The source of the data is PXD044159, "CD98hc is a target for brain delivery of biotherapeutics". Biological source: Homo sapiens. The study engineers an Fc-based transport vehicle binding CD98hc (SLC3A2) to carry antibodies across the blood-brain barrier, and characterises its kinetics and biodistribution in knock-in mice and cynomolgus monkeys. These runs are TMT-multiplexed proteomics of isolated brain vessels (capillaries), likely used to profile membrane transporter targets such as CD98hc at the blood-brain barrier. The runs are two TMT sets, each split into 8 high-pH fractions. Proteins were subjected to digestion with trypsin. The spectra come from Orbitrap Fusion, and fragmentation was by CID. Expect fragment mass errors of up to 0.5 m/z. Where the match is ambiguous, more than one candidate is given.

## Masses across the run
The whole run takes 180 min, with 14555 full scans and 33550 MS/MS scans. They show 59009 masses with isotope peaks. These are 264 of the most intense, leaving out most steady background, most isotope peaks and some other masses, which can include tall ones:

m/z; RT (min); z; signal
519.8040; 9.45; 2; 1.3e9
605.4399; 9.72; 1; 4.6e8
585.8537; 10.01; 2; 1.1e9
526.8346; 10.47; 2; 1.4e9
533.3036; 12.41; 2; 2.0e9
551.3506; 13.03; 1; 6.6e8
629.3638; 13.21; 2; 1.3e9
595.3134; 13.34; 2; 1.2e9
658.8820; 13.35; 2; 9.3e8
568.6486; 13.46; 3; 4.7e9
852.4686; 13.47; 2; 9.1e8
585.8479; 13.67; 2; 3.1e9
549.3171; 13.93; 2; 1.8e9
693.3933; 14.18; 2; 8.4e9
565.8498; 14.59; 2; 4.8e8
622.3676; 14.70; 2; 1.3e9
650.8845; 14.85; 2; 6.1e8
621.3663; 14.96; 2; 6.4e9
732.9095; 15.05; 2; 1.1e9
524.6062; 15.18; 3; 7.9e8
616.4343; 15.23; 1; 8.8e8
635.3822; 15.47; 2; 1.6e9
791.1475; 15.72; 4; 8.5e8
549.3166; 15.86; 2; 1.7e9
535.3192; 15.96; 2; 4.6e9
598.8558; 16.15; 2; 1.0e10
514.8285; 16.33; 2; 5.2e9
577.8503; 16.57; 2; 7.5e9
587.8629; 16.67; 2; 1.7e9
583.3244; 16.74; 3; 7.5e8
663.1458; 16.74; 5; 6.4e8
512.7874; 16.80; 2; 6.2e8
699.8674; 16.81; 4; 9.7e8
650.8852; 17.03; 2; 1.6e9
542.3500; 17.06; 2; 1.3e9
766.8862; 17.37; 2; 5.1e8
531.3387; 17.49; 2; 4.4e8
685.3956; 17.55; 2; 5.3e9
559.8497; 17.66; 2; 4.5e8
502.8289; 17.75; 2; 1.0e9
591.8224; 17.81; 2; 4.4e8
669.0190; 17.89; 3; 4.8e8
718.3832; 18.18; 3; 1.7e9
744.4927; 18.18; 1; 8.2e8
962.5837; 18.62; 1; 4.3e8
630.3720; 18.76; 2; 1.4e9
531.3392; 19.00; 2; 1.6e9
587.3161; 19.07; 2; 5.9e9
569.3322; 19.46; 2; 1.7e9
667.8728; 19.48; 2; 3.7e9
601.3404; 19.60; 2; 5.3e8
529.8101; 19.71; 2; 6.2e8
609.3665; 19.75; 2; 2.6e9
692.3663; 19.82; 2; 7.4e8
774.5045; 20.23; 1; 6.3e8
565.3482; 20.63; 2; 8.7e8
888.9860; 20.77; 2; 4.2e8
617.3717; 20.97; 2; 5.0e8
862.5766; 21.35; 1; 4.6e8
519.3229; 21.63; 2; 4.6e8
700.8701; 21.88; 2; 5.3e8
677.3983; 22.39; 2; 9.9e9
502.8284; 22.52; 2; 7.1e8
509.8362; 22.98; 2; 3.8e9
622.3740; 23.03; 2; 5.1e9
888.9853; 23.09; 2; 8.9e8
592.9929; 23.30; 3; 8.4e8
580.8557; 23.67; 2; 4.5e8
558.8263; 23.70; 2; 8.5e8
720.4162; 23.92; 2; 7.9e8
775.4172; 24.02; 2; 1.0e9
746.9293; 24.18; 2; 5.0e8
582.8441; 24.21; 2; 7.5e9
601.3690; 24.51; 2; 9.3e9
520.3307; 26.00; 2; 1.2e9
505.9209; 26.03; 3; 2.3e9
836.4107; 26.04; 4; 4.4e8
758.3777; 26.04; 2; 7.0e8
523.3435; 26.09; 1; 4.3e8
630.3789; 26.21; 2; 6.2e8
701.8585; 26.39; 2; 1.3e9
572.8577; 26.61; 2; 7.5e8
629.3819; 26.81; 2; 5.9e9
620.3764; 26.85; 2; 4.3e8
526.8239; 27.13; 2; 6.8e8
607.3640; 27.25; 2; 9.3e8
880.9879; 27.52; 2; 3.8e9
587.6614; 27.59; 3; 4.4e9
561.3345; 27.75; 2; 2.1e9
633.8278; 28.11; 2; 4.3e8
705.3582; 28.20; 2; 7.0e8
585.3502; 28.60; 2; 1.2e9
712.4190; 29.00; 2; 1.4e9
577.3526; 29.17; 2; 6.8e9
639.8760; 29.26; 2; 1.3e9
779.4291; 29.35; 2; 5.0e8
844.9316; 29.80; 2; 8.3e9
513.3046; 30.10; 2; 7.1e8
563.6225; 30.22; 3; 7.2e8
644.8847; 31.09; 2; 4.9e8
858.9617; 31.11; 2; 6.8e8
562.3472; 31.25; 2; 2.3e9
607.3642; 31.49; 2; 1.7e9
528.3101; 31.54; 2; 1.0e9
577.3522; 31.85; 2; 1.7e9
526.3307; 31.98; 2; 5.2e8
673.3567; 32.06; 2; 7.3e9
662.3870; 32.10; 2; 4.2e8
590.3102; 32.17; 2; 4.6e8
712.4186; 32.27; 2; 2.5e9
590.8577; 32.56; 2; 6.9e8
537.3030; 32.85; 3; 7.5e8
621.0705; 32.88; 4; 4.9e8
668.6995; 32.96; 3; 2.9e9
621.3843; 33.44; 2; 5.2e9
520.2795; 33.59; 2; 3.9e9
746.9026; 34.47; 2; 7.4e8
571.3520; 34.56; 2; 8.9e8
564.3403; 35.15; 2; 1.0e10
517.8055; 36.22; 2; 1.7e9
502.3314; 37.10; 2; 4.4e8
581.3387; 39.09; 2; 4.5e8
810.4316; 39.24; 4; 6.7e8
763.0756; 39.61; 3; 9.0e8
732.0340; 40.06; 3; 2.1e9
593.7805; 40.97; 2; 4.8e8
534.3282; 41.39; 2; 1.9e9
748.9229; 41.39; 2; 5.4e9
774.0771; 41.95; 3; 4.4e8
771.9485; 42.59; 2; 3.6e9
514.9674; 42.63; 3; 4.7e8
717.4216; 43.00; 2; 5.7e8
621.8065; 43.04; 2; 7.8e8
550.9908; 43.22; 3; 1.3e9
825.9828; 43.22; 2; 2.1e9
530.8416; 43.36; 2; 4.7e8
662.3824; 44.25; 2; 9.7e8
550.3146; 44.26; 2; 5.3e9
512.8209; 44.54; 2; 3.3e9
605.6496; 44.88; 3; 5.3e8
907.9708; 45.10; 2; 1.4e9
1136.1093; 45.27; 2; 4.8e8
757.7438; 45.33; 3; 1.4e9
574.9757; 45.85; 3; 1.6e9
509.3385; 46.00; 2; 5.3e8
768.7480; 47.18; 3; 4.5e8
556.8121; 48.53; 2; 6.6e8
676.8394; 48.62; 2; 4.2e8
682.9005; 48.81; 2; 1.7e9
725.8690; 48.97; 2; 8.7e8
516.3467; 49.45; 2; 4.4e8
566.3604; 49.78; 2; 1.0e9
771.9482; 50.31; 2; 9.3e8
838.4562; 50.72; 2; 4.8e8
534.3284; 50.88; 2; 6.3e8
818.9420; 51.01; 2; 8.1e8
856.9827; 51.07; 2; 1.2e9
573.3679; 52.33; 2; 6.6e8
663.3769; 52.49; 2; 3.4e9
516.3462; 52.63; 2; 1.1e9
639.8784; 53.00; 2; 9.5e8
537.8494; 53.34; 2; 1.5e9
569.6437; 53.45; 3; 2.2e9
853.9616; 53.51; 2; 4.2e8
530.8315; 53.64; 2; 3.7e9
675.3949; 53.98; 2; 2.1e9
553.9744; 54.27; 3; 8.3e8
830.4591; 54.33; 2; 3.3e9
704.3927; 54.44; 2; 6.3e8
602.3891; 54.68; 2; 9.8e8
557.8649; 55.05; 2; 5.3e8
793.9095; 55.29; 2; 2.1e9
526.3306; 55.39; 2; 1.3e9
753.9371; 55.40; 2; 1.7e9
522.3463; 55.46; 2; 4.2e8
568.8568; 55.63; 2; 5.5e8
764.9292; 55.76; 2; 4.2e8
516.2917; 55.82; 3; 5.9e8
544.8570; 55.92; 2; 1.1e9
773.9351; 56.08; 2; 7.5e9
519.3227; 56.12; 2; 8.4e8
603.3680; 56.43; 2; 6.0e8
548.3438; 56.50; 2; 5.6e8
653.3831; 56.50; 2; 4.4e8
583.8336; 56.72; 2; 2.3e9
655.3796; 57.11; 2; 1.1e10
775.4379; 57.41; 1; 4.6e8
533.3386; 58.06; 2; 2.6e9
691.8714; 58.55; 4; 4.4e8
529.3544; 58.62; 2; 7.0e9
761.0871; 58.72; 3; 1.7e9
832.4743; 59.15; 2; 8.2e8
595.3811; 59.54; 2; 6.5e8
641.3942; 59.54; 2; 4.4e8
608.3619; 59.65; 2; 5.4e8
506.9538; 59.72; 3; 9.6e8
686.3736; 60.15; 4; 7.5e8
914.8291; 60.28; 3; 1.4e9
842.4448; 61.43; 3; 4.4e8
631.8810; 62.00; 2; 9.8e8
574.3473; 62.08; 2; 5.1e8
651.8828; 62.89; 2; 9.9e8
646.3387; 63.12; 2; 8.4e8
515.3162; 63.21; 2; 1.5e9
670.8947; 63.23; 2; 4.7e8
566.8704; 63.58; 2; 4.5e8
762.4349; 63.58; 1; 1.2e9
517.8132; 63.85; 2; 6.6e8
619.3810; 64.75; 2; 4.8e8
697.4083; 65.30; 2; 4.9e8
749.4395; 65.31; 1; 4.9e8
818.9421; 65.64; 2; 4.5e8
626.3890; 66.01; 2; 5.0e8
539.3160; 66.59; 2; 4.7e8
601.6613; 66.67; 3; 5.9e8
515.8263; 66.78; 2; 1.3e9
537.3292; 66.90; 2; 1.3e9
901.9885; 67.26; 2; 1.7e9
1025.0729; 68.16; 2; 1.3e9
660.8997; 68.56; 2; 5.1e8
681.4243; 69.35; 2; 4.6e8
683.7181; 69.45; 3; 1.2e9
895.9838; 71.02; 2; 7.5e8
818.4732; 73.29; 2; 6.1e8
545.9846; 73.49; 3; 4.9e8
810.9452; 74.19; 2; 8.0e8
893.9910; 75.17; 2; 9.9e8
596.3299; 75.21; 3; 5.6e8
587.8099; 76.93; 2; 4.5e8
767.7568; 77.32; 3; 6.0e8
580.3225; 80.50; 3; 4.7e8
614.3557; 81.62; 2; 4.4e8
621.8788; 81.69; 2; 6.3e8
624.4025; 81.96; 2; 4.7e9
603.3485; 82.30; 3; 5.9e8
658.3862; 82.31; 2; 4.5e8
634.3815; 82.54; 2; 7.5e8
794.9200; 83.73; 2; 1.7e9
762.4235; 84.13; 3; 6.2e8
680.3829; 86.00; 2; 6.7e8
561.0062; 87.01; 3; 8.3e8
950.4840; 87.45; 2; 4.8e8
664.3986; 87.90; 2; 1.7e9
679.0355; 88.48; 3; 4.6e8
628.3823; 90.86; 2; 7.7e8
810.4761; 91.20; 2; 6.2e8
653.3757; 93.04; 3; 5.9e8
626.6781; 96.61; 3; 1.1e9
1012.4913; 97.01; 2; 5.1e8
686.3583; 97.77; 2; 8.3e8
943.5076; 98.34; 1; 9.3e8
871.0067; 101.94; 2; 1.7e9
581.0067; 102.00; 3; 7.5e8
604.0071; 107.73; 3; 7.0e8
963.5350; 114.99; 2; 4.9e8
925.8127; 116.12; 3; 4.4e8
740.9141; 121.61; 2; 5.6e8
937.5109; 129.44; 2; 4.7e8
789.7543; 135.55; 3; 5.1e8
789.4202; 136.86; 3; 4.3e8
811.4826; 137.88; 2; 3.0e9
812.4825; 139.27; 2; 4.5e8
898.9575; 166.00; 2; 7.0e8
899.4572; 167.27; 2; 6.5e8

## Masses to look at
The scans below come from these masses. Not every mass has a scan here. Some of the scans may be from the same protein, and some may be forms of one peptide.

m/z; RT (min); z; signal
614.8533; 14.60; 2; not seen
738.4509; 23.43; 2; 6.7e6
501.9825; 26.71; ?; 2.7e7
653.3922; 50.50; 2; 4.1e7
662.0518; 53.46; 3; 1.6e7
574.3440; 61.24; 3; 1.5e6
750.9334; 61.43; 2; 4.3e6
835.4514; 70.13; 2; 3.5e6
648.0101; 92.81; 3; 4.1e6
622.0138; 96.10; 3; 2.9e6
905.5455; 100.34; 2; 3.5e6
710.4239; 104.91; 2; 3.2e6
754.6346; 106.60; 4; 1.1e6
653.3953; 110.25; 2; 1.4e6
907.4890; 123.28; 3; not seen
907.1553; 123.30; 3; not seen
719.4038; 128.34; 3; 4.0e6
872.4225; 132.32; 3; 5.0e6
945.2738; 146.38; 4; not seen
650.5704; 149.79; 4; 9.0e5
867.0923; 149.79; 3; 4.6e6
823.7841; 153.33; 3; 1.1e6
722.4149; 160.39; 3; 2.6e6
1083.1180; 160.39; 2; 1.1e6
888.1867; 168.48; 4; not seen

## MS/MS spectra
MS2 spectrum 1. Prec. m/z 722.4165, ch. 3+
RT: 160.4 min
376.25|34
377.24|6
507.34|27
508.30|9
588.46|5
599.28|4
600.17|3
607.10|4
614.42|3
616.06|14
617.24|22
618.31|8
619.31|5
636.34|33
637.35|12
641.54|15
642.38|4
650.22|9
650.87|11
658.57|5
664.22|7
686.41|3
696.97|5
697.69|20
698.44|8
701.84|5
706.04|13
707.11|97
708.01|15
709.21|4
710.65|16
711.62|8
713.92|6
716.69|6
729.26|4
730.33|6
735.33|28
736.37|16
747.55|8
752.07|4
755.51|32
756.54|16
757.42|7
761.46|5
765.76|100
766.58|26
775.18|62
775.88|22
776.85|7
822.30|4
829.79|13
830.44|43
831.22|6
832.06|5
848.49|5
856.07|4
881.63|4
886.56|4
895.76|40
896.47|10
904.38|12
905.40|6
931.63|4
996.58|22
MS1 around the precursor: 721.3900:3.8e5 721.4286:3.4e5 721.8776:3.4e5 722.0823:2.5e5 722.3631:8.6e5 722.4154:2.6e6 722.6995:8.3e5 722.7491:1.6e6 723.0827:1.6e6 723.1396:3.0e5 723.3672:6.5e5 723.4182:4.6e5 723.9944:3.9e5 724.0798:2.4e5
Candidates:
#1 [+229.1629]-LVEALPYNTSLVEMK[+229.1629] - 99%
Protein: Tropomodulin-1 (TMOD1, P28289)
Peak annotations: 765.76 -> b12++ | 707.11 -> b11-H2O++ | 830.44 -> b13++ or y5-H2O | 895.76 -> b14++ | 376.25 -> y1 | 636.34 -> y3 | 755.51 -> b5 | 735.33 -> y4 | 507.34 -> y2 | 736.37 -> y4 isotope | 756.54 -> b5 isotope | 616.06 -> b9++ | 706.04 -> y10++ | 637.35 -> y3 isotope | 377.24 -> y1 isotope | 848.49 -> y5 | 614.42 -> a4

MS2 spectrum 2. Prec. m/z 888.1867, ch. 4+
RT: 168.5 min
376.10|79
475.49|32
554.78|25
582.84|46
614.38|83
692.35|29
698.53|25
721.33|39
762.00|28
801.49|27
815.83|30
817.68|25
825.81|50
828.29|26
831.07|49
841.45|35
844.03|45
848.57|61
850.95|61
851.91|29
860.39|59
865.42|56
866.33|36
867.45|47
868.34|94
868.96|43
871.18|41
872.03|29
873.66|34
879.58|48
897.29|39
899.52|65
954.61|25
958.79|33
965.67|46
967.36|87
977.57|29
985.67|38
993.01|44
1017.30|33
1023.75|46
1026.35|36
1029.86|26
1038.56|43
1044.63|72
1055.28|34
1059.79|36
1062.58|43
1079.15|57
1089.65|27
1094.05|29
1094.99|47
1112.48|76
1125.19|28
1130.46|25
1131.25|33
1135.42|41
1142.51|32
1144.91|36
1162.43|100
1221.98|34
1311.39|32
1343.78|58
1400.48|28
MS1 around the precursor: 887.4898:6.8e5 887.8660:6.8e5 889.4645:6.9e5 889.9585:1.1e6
Candidates: no peptide assigned

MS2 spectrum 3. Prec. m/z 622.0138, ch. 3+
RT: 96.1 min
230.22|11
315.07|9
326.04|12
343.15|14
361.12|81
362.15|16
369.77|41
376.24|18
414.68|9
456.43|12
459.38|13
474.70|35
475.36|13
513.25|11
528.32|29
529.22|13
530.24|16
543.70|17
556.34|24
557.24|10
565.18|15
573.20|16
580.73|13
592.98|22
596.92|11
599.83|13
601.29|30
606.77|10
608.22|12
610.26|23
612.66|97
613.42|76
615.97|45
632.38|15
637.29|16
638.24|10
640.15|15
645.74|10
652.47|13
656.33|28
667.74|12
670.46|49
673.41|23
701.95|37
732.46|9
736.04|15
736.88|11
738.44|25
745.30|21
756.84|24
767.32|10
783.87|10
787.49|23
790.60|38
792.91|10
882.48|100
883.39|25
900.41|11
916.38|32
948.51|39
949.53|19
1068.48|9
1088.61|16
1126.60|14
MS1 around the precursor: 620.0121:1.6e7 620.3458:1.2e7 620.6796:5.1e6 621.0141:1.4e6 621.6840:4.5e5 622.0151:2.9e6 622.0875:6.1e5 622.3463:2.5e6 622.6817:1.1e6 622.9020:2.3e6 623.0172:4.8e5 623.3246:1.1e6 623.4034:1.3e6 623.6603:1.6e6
Candidates:
#1 [+229.1629]-NLAQMEPLHAEILR - 99%
Protein: ATP-binding cassette sub-family A member 9 (ABCA9, Q8IUA7)
Peak annotations: 615.97 -> precursor-H2O+++ | 369.77 -> y6++ | 948.51 -> y8 | 474.70 -> y8++ | 916.38 -> b6 | 601.29 -> y5 | 528.32 -> b3 | 656.33 -> b4 | 738.44 -> y6 | 787.49 -> b5 | 949.53 -> y8 isotope | 530.24 -> y4 | 632.38 -> b9++ | 1126.60 -> b8 | 529.22 -> b3 isotope | 667.74 -> b10++ | 513.25 -> y4-NH3 | 732.46 -> b11++

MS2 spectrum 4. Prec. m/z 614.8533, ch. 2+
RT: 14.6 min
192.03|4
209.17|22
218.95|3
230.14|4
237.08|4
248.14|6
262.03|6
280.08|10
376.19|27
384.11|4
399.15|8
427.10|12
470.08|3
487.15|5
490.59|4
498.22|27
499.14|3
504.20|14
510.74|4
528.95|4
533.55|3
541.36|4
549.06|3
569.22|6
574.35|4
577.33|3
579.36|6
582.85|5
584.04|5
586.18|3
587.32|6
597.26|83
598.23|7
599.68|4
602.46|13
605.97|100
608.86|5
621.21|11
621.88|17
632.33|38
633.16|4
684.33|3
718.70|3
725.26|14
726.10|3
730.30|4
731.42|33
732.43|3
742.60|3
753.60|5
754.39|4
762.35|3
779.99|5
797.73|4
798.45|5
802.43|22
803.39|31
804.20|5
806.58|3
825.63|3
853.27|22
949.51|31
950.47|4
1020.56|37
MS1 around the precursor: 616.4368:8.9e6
Candidates:
#1 AHAFAVQQK[+229.1629] - 99%
Protein: Plectin (PLEC, Q15149)
Peak annotations: 605.97 -> precursor-H2O++ | 597.26 -> b6 | 632.33 -> y3 | 1020.56 -> y7 | 731.42 -> y4 | 949.51 -> y6 | 498.22 -> b5 | 376.19 -> y1 | 802.43 -> y5 | 209.17 -> b2 | 853.27 -> b8 | 504.20 -> y2 | 725.26 -> b7 | 427.10 -> b4 | 280.08 -> b3 | 399.15 -> a4 | 598.23 -> b6 isotope | 569.22 -> a6 | 262.03 -> b3-H2O | 510.74 -> y7++ | 633.16 -> y3 isotope | 950.47 -> y6 isotope | 726.10 -> b7 isotope | 499.14 -> b5 isotope | 732.43 -> y4 isotope

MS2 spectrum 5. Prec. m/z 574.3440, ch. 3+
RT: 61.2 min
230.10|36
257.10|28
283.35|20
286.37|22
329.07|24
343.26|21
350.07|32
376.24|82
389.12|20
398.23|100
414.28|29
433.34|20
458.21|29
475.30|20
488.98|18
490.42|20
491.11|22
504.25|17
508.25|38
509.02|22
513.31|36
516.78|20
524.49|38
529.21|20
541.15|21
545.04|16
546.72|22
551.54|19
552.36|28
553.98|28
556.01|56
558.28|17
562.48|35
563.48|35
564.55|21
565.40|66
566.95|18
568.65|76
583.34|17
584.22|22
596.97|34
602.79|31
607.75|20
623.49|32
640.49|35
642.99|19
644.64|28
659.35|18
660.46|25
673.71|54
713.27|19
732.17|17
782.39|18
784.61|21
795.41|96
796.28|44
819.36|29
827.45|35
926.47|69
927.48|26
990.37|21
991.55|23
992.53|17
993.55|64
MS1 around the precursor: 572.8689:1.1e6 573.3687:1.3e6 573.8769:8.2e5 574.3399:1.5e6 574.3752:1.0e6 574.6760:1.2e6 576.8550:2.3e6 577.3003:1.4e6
Candidates:
#1 [+229.1629]-DLLQQVPNAHK[+229.1629] - 99%
Protein: Kinesin-like protein KIF21A (KIF21A, Q7Z4S6)
Peak annotations: 398.23 -> y5++ | 795.41 -> y5 | 376.24 -> y1 | 568.65 -> precursor-H2O+++ | 926.47 -> b6 | 673.71 -> b10++ | 796.28 -> y5 isotope | 513.31 -> y2 | 827.45 -> b5 | 414.28 -> b5++ | 458.21 -> b2 | 257.10 -> y2++ | 927.48 -> b6 isotope | 584.22 -> y3

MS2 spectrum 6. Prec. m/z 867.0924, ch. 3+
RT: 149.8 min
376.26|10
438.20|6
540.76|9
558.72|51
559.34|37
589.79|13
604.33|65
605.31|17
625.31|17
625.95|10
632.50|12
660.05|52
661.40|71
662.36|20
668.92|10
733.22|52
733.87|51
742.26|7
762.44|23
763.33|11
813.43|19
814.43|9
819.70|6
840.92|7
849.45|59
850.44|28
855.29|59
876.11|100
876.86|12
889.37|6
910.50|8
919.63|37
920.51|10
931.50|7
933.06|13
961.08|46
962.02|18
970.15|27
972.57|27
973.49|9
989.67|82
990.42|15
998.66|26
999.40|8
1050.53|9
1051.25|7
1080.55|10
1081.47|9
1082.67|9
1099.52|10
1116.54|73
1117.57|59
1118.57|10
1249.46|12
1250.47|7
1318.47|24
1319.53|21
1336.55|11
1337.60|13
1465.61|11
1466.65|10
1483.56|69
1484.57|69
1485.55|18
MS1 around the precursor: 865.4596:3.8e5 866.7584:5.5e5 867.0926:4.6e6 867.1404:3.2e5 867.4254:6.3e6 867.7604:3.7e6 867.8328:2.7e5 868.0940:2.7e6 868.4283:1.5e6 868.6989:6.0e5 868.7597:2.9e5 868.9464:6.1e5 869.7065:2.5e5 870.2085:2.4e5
Candidates:
#1 [+229.1629]-YFAYDC[+57.0215]EASFPGISTGPMK[+229.1629] - 99%
Protein: Laminin subunit beta-1 (LAMB1, P07942)
Peak annotations: 876.11 -> b13++ | 989.67 -> b16-H2O++ | 1116.54 -> y9 | 661.40 -> y4 | 1483.56 -> b10 | 1484.57 -> b10 isotope | 604.33 -> y3 | 849.45 -> y6 | 1117.57 -> y9 isotope | 733.22 -> b10-H2O++ | 660.05 -> b9-H2O++ | 558.72 -> y9++ | 961.08 -> b15-H2O++ | 919.63 -> b14++ | 850.44 -> y6 isotope | 970.15 -> b15++ | 998.66 -> b16++ | 762.44 -> y5 | 662.36 -> y4 isotope | 605.31 -> y3 isotope | 625.31 -> b8++ | 589.79 -> b7++ | 632.50 -> y10++ | 1249.46 -> b8 | 1465.61 -> b10-H2O | 763.33 -> y5 isotope | 1336.55 -> b9 | 1466.65 -> b10-H2O isotope | 376.26 -> y1 | 668.92 -> b9++ | 910.50 -> b14-H2O++ | 742.26 -> b10++ | 1250.47 -> b8 isotope | 889.37 -> b5 | 819.70 -> b12++

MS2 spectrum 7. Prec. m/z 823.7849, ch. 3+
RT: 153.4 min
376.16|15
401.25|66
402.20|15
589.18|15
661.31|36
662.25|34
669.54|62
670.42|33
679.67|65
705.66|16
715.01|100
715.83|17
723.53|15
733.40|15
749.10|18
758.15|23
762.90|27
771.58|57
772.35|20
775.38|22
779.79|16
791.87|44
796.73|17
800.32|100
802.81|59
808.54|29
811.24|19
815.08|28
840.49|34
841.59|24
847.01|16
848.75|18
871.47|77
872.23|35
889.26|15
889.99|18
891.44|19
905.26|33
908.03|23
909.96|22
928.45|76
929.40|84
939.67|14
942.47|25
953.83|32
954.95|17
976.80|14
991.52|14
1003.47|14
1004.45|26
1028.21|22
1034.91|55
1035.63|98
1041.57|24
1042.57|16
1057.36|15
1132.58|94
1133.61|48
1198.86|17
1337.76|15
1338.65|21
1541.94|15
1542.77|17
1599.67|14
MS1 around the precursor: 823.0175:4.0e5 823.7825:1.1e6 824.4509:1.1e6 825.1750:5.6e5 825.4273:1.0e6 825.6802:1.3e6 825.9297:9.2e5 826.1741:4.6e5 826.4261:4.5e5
Candidates:
#1 [+229.1629]-LGAGAAGLYEPGAALGPLPYPER - 99%
Protein: SH3 and multiple ankyrin repeat domains protein 3 (SHANK3, Q9BYB0)
Peak annotations: 715.01 -> b14++ | 800.32 -> b16++ | 1035.63 -> y21++ | 1132.58 -> b10 | 871.47 -> y7 | 928.45 -> y8 | 401.25 -> y3 | 679.67 -> b13++ | 669.54 -> y13++ | 771.58 -> b15++ | 1034.91 -> b20++ | 1133.61 -> b10 isotope | 661.31 -> y5 | 840.49 -> b8 | 905.26 -> b18++ | 953.83 -> b19++ | 1041.57 -> y9 | 891.44 -> y17-H2O++ | 848.75 -> b17++ | 1542.77 -> b15 isotope | 1042.57 -> y9 isotope | 1337.76 -> y13 | 402.20 -> y3 isotope | 1541.94 -> b15 | 1003.47 -> b9

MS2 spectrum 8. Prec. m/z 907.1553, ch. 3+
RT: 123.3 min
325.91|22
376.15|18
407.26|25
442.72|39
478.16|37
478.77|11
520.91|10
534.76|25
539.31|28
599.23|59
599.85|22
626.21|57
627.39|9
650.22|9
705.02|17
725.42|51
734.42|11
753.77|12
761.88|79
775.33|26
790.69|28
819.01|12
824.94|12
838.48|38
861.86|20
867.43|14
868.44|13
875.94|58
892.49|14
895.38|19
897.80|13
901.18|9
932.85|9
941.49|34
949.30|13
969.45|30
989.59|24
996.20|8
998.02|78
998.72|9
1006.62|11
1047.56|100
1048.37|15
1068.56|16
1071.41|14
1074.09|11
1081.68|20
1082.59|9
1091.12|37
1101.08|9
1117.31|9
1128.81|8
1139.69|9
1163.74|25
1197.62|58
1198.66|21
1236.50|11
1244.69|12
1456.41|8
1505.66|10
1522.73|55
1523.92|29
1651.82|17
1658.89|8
Candidates:
#1 [+229.1629]-SVPHYAAIEPDGNGLMIVSYK[+229.1629] - 99%
Protein: NudC domain-containing protein 1 (NUDCD1, Q96RS6)
Peak annotations: 1047.56 -> b18++ | 761.88 -> y12++ | 998.02 -> b17++ | 599.23 -> b9++ | 1197.62 -> b9 | 875.94 -> b15++ | 626.21 -> y3 | 1522.73 -> y12 | 725.42 -> y4 | 442.72 -> b6++ | 838.48 -> y5 | 478.16 -> b7++ | 1091.12 -> b19++ | 941.49 -> b16++ | 969.45 -> y6 | 1523.92 -> y12 isotope | 539.31 -> y2 | 534.76 -> b8++ | 1163.74 -> b20-H2O++ | 407.26 -> b5++ | 325.91 -> b4++ | 1198.66 -> b9 isotope | 376.15 -> y1 | 1651.82 -> y13 | 1068.56 -> b8 | 627.39 -> y3 isotope | 650.22 -> b4 | 1139.69 -> y8 | 1082.59 -> y7 | 901.18 -> precursor-H2O+++

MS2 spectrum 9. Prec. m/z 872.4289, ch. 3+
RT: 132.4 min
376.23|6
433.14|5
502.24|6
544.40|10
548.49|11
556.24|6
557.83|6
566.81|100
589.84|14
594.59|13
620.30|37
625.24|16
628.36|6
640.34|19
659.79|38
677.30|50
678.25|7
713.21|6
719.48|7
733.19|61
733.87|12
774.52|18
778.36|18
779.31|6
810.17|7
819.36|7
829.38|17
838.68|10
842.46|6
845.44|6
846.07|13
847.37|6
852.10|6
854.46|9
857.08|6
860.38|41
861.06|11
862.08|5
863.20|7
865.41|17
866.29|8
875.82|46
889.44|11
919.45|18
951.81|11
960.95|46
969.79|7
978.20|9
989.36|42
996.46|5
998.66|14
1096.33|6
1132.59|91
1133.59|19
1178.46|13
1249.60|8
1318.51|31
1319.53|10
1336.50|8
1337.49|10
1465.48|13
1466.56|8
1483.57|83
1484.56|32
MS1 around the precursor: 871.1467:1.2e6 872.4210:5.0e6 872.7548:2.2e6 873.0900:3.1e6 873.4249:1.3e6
Compared with scan 6, this peptide measures about 16.01 Da heavier. The peaks in common include scan 6's b9, b10, b12++, b13++, b14++, b15++, b16++ and y1. Moved by the same mass: that scan's y3 to 620.30, y4 to 677.30, y5 to 778.36, y6 to 865.41, y9 to 1132.59.
Candidates:
#1 [+229.1629]-YFAYDC[+57.0215]EASFPGISTGPM[+15.9949]K[+229.1629] - 90%
Protein: Laminin subunit beta-1 (LAMB1, P07942)
Peak annotations: 566.81 -> y9++ | 1132.59 -> y9 | 1483.57 -> b10 | 733.19 -> b10-H2O++ | 677.30 -> y4 | 875.82 -> b13++ | 960.95 -> b15-H2O++ | 989.36 -> b16-H2O++ | 659.79 -> b9-H2O++ | 620.30 -> y3 | 1484.56 -> b10 isotope | 1318.51 -> b9-H2O | 640.34 -> y10++ | 1133.59 -> y9 isotope | 778.36 -> y5 | 919.45 -> b14++ | 865.41 -> y6 | 625.24 -> b8++ | 998.66 -> b16++ | 589.84 -> b7++ | 1178.46 -> b7 | 889.44 -> b5 | 1319.53 -> b9-H2O isotope | 866.29 -> y6 isotope | 1336.50 -> b9 | 1249.60 -> b8 | 678.25 -> y4 isotope | 969.79 -> b15++ | 719.48 -> y12++ | 819.36 -> b12++ | 376.23 -> y1 | 779.31 -> y5 isotope | 557.83 -> y9-H2O++ | 847.37 -> y6-H2O | 433.14 -> y6++

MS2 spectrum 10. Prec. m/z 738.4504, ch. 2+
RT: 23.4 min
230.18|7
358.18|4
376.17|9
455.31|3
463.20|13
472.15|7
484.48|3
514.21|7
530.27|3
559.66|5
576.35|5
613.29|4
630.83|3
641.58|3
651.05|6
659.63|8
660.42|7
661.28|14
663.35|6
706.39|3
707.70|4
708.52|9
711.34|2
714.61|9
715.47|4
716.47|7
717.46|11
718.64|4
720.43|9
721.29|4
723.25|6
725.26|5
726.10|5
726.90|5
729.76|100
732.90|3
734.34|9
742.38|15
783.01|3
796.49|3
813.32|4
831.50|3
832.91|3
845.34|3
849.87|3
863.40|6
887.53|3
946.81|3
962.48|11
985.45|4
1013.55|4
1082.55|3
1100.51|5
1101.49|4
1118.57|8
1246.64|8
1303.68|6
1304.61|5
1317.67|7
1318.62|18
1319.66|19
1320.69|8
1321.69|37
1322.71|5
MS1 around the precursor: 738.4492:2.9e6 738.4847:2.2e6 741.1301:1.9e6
Candidates:
#1 [+229.1629]-QRVEASISK[+229.1629] - 99%
Protein: Complement C4-A (C4A, P0C0L4) (or a close relative)
Peak annotations: 729.76 -> precursor-H2O++ | 742.38 -> b4 | 463.20 -> y2 | 962.48 -> y7 | 376.17 -> y1 | 734.34 -> y5 | 1118.57 -> y8 | 514.21 -> b2 | 663.35 -> y4 | 863.40 -> y6 | 576.35 -> y3 | 725.26 -> b4-NH3 | 1100.51 -> b8 | 1013.55 -> b7 | 813.32 -> b5 | 613.29 -> b3 | 845.34 -> y6-H2O | 1082.55 -> b8-H2O

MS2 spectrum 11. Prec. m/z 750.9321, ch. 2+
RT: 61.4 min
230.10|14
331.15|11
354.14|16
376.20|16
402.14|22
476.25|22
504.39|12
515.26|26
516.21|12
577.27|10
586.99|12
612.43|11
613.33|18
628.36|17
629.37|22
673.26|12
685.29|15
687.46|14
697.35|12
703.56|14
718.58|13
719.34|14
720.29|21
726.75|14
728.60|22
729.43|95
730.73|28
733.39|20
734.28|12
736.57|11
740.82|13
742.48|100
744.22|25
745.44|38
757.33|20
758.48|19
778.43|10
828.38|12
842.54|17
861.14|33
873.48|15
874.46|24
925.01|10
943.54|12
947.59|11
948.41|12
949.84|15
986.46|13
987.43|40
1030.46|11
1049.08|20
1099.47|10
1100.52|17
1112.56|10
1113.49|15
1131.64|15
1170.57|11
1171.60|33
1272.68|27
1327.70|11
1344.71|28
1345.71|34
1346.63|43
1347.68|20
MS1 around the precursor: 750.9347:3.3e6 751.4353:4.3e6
Candidates:
#1 [+229.1629]-TALLEANSTPVR - 99%
Protein: Isoform 2 of Pleckstrin homology domain-containing family B member 1 (PLEKHB1, Q9UF11-2)
Peak annotations: 729.43 -> a5 | 515.26 -> b3 | 744.22 -> y7 | 402.14 -> b2 | 757.33 -> b5 | 628.36 -> b4 | 354.14 -> y3-NH3 | 873.48 -> y8 | 1113.49 -> b9-NH3 | 986.46 -> y9 | 673.26 -> y6 | 828.38 -> b6 | 331.15 -> b1 | 1170.57 -> y11 | 1099.47 -> y10 | 1112.56 -> b9-H2O

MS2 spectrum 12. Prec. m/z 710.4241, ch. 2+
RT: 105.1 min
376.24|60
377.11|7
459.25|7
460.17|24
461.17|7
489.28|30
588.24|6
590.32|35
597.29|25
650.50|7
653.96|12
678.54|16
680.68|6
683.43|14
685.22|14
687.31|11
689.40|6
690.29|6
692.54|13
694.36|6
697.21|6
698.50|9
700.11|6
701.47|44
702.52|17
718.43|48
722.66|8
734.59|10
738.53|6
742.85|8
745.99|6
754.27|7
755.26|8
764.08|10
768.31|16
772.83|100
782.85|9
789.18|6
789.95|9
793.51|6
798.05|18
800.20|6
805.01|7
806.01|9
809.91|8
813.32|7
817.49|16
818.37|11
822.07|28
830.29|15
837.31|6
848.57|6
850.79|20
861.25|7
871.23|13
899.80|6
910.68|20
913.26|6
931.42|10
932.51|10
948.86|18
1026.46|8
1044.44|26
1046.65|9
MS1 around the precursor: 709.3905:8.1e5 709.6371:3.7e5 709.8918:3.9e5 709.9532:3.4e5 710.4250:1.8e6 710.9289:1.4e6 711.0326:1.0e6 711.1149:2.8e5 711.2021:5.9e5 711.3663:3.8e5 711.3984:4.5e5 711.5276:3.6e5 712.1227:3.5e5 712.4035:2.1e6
Candidates:
#1 LLFNDVQTLK[+229.1629] - 99%
Protein: Plectin (PLEC, Q15149)
Peak annotations: 376.24 -> y1 | 718.43 -> y4 | 701.47 -> precursor-H2O++ | 590.32 -> y3 | 489.28 -> y2 | 1044.44 -> b9 | 597.29 -> y8++ | 460.17 -> a4 | 817.49 -> y5 | 830.29 -> b7 | 685.22 -> b6-NH3 | 653.96 -> y9++ | 818.37 -> y5 isotope | 931.42 -> b8 | 932.51 -> y6 | 1046.65 -> y7 | 1026.46 -> b9-H2O | 813.32 -> b7-NH3 | 377.11 -> y1 isotope

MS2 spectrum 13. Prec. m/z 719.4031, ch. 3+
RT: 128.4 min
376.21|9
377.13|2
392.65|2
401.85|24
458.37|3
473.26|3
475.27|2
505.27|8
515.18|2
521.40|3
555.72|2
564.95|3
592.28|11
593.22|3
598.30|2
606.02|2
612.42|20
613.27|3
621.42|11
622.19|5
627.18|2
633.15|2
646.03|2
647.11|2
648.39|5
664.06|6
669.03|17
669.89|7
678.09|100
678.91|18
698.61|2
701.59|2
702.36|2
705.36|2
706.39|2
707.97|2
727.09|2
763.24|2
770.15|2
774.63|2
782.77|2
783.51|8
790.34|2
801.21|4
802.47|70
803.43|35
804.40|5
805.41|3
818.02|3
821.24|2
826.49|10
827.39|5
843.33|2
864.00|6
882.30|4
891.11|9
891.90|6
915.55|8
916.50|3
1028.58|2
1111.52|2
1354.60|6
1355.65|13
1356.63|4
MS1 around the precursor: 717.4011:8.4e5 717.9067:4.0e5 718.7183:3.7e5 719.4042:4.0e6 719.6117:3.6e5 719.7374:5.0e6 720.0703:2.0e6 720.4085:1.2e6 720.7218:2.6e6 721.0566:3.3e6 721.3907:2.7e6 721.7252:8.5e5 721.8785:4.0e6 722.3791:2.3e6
Candidates:
#1 C[+57.0215]RPDQLTGLSLLPLSEK[+229.1629] - 99%
Protein: Plectin (PLEC, Q15149)
Peak annotations: 678.09 -> b12++ | 802.47 -> y5 | 803.43 -> y5 isotope | 401.85 -> y5++ | 612.42 -> b11-H2O++ | 669.03 -> b12-H2O++ | 592.28 -> y3 | 621.42 -> b11++ | 826.49 -> b15++ | 376.21 -> y1 | 891.11 -> b16++ | 505.27 -> y2 | 915.55 -> y6 | 1354.60 -> b12 | 458.37 -> y6++ | 521.40 -> b9++ | 916.50 -> y6 isotope | 564.95 -> b10++ | 593.22 -> y3 isotope | 705.36 -> y4 | 843.33 -> a7 | 1028.58 -> y7 | 377.13 -> y1 isotope

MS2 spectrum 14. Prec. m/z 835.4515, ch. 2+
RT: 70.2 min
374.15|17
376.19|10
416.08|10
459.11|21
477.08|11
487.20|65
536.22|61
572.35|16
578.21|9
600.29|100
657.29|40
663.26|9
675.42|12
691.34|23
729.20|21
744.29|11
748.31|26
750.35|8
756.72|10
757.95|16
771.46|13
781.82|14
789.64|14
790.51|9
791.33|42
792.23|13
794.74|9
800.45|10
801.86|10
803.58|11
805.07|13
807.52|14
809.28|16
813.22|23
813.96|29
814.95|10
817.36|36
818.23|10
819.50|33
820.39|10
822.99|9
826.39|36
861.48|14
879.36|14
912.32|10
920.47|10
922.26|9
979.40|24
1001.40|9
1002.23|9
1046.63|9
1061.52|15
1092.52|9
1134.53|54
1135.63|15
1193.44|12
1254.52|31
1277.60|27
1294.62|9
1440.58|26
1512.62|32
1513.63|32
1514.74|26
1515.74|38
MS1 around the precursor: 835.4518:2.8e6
Candidates:
#1 [+229.1629]-YGQLGLGTDC[+57.0215]K[+229.1629] - 99%
Protein: Probable E3 ubiquitin-protein ligase HERC4 (HERC4, Q5GLZ8)
Peak annotations: 536.22 -> y2 | 1134.53 -> b9 | 826.39 -> precursor-H2O++ | 1277.60 -> y10 | 748.31 -> b5 | 979.40 -> y7 | 691.34 -> b4 | 809.28 -> y5 | 1135.63 -> b9 isotope | 861.48 -> b6 | 376.19 -> y1 | 663.26 -> a4 | 578.21 -> b3 | 1092.52 -> y8 | 1001.40 -> b8-H2O | 1294.62 -> b10

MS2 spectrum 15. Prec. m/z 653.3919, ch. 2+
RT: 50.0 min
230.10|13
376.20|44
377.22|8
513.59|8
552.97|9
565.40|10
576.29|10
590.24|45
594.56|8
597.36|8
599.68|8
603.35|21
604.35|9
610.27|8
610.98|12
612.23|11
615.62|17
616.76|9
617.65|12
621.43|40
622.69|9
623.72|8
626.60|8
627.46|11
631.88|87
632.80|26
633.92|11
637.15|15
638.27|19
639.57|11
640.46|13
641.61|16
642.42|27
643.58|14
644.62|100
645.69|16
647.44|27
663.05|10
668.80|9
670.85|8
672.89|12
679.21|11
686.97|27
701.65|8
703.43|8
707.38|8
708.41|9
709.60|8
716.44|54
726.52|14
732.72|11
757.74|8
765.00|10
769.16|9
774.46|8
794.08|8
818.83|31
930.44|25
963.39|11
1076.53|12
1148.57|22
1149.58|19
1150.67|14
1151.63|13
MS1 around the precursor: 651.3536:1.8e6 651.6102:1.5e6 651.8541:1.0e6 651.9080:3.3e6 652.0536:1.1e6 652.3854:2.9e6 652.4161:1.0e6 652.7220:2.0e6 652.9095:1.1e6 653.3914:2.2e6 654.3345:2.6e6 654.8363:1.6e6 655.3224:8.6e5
Candidates:
#1 [+229.1629]-SASDINLK[+229.1629] - 80%
#2 [+229.1629]-ASSDIQVK[+229.1629] - 5%
The fragments do not clearly separate these candidates.
Protein: SH3 and multiple ankyrin repeat domains protein 3 (SHANK3, Q9BYB0), if the peptide is right
Peak annotations under the best match: 644.62 -> precursor-H2O++ | 716.44 -> y4 | 590.24 -> b4 | 376.20 -> y1 | 930.44 -> b7 | 603.35 -> y3 | 604.35 -> y3 isotope | 703.43 -> b5 | 377.22 -> y1 isotope

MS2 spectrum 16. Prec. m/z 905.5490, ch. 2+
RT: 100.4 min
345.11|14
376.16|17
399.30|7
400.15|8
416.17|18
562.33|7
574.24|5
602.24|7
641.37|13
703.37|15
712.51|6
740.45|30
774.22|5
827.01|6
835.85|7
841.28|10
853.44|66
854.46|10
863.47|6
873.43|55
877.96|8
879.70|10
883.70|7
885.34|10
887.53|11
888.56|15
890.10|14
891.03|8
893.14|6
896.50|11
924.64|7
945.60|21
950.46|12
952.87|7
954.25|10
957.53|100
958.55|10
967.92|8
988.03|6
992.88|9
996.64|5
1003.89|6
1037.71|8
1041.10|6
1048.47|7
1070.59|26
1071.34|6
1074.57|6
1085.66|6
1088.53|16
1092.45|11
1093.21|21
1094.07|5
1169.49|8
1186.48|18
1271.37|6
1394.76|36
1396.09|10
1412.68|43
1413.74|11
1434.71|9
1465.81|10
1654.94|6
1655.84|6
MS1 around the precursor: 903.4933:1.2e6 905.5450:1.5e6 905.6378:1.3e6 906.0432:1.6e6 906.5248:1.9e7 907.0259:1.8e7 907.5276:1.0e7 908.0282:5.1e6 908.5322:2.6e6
Candidates:
#1 [+229.1629]-DAPQVLPGQLSVK[+229.1629] - 99%
Protein: Regulating synaptic membrane exocytosis protein 1 (RIMS1, Q86UR5)
Peak annotations: 957.53 -> y7 | 853.44 -> b6 | 1394.76 -> y11 | 740.45 -> b5 | 1070.59 -> y8 | 416.17 -> b2 | 376.16 -> y1 | 345.11 -> b1 | 641.37 -> b4 | 950.46 -> b7 | 896.50 -> precursor-H2O++ | 854.46 -> b6 isotope | 958.55 -> y7 isotope | 1465.81 -> y12 | 1434.71 -> b12 | 562.33 -> y3

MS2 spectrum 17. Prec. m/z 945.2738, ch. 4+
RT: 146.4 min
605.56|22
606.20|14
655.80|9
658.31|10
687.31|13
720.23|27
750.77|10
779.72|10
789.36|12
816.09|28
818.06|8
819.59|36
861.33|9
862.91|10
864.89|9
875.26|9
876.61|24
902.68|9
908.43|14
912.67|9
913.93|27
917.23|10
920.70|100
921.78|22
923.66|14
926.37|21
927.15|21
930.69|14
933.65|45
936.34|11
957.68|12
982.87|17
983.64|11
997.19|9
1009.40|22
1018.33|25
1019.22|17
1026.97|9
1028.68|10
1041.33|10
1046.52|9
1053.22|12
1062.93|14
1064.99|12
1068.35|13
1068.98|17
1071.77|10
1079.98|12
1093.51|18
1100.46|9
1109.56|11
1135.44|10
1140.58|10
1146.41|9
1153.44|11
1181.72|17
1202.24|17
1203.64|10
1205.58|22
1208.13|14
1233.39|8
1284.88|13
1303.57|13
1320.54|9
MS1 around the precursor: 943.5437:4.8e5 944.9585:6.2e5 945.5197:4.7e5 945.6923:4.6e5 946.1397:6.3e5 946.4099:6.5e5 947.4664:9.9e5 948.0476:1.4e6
Candidates:
#1 [+229.1629]-K[+229.1629]PEQVVALDAQNIVAVSC[+57.0215]GEAHTLALNDK[+229.1629] - 98%
Protein: Probable E3 ubiquitin-protein ligase HERC4 (HERC4, Q5GLZ8)
Peak annotations: 819.59 -> b11++ | 1018.33 -> b15++ | 876.61 -> b12++ | 982.87 -> b14++ | 957.68 -> y16++ | 789.36 -> y5 | 1140.58 -> y8 | 902.68 -> y6

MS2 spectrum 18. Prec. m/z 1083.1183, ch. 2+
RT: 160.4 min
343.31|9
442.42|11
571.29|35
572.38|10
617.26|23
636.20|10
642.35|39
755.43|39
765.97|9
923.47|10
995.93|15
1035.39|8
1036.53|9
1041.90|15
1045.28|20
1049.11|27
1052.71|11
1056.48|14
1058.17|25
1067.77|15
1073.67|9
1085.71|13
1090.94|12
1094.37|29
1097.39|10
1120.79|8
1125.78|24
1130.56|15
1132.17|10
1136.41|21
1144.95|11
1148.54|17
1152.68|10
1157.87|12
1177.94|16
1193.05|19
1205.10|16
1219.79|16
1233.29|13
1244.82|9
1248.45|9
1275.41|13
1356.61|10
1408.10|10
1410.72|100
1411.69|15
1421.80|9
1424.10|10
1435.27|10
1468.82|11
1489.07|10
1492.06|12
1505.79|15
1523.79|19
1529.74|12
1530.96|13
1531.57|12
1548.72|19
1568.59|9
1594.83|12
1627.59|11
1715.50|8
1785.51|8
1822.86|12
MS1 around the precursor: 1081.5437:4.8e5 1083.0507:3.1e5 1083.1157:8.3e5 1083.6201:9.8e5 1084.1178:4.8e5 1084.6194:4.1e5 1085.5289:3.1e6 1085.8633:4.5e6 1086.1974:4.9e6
Candidates:
#1 [+229.1629]-LVEALPYNTSLVEMK[+229.1629] - 99%
Protein: Tropomodulin-1 (TMOD1, P28289)
Peak annotations: 1410.72 -> y10 | 642.35 -> b4 | 755.43 -> b5 | 571.29 -> b3 | 1523.79 -> y11 | 1505.79 -> y11-H2O | 1411.69 -> y10 isotope | 1594.83 -> y12 | 1822.86 -> y14 | 1529.74 -> b12 | 442.42 -> b2 | 572.38 -> b3 isotope | 636.20 -> y3 | 1036.53 -> y7 | 343.31 -> b1

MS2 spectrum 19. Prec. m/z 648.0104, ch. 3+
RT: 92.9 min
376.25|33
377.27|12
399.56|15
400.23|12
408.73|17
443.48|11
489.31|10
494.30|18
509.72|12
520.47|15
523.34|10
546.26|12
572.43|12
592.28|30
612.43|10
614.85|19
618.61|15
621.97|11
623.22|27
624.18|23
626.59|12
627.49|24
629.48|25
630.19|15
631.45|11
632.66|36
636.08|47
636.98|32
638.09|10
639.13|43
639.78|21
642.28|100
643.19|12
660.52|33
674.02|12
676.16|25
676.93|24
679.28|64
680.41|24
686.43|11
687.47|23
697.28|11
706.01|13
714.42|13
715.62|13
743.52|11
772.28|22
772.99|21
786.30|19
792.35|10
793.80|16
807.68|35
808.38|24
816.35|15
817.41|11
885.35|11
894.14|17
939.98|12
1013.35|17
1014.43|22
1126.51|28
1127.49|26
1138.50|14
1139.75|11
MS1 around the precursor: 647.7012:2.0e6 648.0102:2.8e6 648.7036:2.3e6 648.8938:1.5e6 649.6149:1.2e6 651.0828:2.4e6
Candidates:
#1 [+229.1629]-FMDYVQLHSTDK[+229.1629] - 99%
Protein: SH3 and multiple ankyrin repeat domains protein 3 (SHANK3, Q9BYB0)
Peak annotations: 642.28 -> precursor-H2O+++ | 679.28 -> y4 | 632.66 -> b8++ | 660.52 -> y9++ | 376.25 -> y1 | 592.28 -> y3 | 1126.51 -> b7 | 623.22 -> b3 | 680.41 -> y4 isotope | 786.30 -> b4 | 1013.35 -> b6 | 816.35 -> y5 | 885.35 -> b5

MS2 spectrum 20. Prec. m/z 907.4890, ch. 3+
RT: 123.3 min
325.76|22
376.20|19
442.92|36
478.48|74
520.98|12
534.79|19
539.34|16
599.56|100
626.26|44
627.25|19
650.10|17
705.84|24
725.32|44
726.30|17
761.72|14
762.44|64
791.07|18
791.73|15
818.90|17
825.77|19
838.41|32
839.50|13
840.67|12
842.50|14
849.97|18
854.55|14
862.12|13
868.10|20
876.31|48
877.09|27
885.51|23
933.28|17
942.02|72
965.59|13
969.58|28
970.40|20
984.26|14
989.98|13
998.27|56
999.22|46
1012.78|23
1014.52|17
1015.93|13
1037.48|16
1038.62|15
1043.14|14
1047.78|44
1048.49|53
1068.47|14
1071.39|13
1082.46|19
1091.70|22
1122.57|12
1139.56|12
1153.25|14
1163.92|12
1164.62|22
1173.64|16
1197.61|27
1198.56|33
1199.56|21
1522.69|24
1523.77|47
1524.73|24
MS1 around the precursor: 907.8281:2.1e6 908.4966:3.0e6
Against scan 8, this peptide measures about 1.00 Da heavier. Shared peaks include that scan's b17++, y1, y2, y3, y4, y5, y6 and y8.
Candidates:
#1 [+229.1629]-SVPHYAAIEPDGN[+0.9840]GLMIVSYK[+229.1629] - 70%
Protein: NudC domain-containing protein 1 (NUDCD1, Q96RS6), if the peptide is right
Peak annotations: 599.56 -> b9++ | 478.48 -> b7++ | 942.02 -> b16++ | 762.44 -> y12++ | 998.27 -> b17++ | 1048.49 -> b18++ | 876.31 -> b15++ | 1523.77 -> y12 | 725.32 -> y4 | 626.26 -> y3 | 442.92 -> b6++ | 838.41 -> y5 | 969.58 -> y6 | 1197.61 -> b9 | 1524.73 -> y12 isotope | 1091.70 -> b19++ | 325.76 -> b4++ | 970.40 -> y6 isotope | 376.20 -> y1 | 534.79 -> b8++ | 1082.46 -> y7 or b19-H2O++ | 627.25 -> y3 isotope | 726.30 -> y4 isotope | 539.34 -> y2 | 791.73 -> b13++ | 1068.47 -> b8 | 1153.25 -> y19++ | 839.50 -> y5 isotope | 989.98 -> b17-NH3++ or b17-H2O++ | 1139.56 -> y8 | 1122.57 -> y8-NH3

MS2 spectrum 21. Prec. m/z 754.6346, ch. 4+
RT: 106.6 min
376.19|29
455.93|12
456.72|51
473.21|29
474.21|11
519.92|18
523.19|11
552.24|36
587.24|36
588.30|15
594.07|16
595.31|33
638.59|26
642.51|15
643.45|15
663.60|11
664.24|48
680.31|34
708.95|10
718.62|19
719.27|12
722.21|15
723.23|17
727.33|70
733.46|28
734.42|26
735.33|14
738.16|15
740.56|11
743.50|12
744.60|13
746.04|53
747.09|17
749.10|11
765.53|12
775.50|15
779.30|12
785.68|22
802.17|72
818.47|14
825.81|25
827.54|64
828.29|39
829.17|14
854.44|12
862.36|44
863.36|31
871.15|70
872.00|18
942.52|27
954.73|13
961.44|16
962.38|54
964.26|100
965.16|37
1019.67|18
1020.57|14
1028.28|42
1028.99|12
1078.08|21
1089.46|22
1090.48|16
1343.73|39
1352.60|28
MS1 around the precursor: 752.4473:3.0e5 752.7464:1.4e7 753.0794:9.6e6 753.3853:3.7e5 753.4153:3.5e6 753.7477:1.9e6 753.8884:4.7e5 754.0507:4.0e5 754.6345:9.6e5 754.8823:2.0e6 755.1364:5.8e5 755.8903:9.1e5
Candidates:
#1 [+229.1629]-DEIFQVQWSPHNETILASSGTDRR - 90%
Protein: Histone-binding protein RBBP4 (RBBP4, Q09028)
Peak annotations: 964.26 -> y17++ | 871.15 -> y16++ | 827.54 -> y15++ | 962.38 -> y9 | 862.36 -> b5 | 1028.28 -> y18++ | 587.24 -> b3 | 552.24 -> y15+++ | 863.36 -> b5 isotope | 1089.46 -> b7 | 1090.48 -> b7 isotope | 961.44 -> b6 | 588.30 -> b3 isotope | 779.30 -> y14++

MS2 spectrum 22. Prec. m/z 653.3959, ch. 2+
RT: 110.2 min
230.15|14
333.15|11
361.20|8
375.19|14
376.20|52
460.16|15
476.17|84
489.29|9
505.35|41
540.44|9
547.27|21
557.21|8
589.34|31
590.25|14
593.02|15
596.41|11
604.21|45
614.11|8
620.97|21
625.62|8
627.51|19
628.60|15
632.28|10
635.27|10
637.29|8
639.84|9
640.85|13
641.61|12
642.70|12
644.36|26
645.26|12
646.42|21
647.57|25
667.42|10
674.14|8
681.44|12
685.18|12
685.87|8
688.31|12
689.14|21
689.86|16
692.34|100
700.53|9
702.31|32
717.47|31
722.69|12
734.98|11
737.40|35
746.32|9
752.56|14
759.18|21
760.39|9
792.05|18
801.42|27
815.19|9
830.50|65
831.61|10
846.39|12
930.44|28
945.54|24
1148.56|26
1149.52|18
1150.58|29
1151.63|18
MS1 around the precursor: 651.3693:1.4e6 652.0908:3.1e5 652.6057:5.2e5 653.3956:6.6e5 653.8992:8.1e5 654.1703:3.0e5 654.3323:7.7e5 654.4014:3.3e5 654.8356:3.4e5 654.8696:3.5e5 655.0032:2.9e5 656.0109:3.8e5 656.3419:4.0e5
Candidates:
#1 [+229.1629]-MDLLVEK[+229.1629] - 99%
Protein: Guanine nucleotide-binding protein subunit alpha-12 (GNA12, Q03113)
Peak annotations: 476.17 -> b2 | 830.50 -> y5 | 376.20 -> y1 | 604.21 -> y3 | 505.35 -> y2 | 702.31 -> b4 | 589.34 -> b3 | 717.47 -> y4 | 930.44 -> b6 | 801.42 -> b5 | 644.36 -> precursor-H2O++ | 945.54 -> y6 | 590.25 -> b3 isotope | 333.15 -> a1 | 831.61 -> y5 isotope | 361.20 -> b1

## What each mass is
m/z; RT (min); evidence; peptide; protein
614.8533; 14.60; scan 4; AHAFAVQQK[+229.1629]; PLEC
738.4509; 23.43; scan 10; [+229.1629]-QRVEASISK[+229.1629]; C4A (or a close relative)
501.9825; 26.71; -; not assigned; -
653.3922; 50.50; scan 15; [+229.1629]-SASDINLK[+229.1629] (uncertain); SHANK3, if the peptide is right
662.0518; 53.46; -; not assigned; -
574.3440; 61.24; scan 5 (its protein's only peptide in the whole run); [+229.1629]-DLLQQVPNAHK[+229.1629]; KIF21A (rests on one peptide)
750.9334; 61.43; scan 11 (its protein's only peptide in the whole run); [+229.1629]-TALLEANSTPVR; PLEKHB1 (rests on one peptide)
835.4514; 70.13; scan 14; [+229.1629]-YGQLGLGTDC[+57.0215]K[+229.1629]; HERC4
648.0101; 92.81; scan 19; [+229.1629]-FMDYVQLHSTDK[+229.1629]; SHANK3
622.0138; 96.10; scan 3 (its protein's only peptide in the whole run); [+229.1629]-NLAQMEPLHAEILR; ABCA9 (rests on one peptide)
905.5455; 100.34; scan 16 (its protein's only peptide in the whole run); [+229.1629]-DAPQVLPGQLSVK[+229.1629]; RIMS1 (rests on one peptide)
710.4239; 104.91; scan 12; LLFNDVQTLK[+229.1629]; PLEC
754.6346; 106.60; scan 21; [+229.1629]-DEIFQVQWSPHNETILASSGTDRR; RBBP4
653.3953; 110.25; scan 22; [+229.1629]-MDLLVEK[+229.1629]; GNA12
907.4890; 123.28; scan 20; [+229.1629]-SVPHYAAIEPDGN[+0.9840]GLMIVSYK[+229.1629] (uncertain); NUDCD1, if the peptide is right
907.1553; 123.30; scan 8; [+229.1629]-SVPHYAAIEPDGNGLMIVSYK[+229.1629]; NUDCD1
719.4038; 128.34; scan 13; C[+57.0215]RPDQLTGLSLLPLSEK[+229.1629]; PLEC
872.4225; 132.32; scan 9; [+229.1629]-YFAYDC[+57.0215]EASFPGISTGPM[+15.9949]K[+229.1629]; LAMB1
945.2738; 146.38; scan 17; [+229.1629]-K[+229.1629]PEQVVALDAQNIVAVSC[+57.0215]GEAHTLALNDK[+229.1629]; HERC4
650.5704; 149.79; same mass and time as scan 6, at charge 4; [+229.1629]-YFAYDC[+57.0215]EASFPGISTGPMK[+229.1629]; LAMB1
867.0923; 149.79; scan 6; [+229.1629]-YFAYDC[+57.0215]EASFPGISTGPMK[+229.1629]; LAMB1
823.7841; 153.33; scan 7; [+229.1629]-LGAGAAGLYEPGAALGPLPYPER; SHANK3
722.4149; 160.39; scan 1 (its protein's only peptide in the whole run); [+229.1629]-LVEALPYNTSLVEMK[+229.1629]; TMOD1 (rests on one peptide)
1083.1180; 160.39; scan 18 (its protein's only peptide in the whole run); [+229.1629]-LVEALPYNTSLVEMK[+229.1629]; TMOD1 (rests on one peptide)
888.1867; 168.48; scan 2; not assigned; -

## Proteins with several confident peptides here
- Scans 4, 12 and 13: 3 peptides of Plectin (PLEC, Q15149). These scans cover residues 588-597, 2190-2198 and 3336-3352 of its 4684 residues.
- Scans 7 and 19: 2 peptides of SH3 and multiple ankyrin repeat domains protein 3 (SHANK3, Q9BYB0). These scans cover residues 194-205 and 938-960 of its 1806 residues. Scan 15 may belong here too.
- Scans 14 and 17: 2 peptides of Probable E3 ubiquitin-protein ligase HERC4 (HERC4, Q5GLZ8). These scans cover residues 74-102 and 166-176 of its 1057 residues.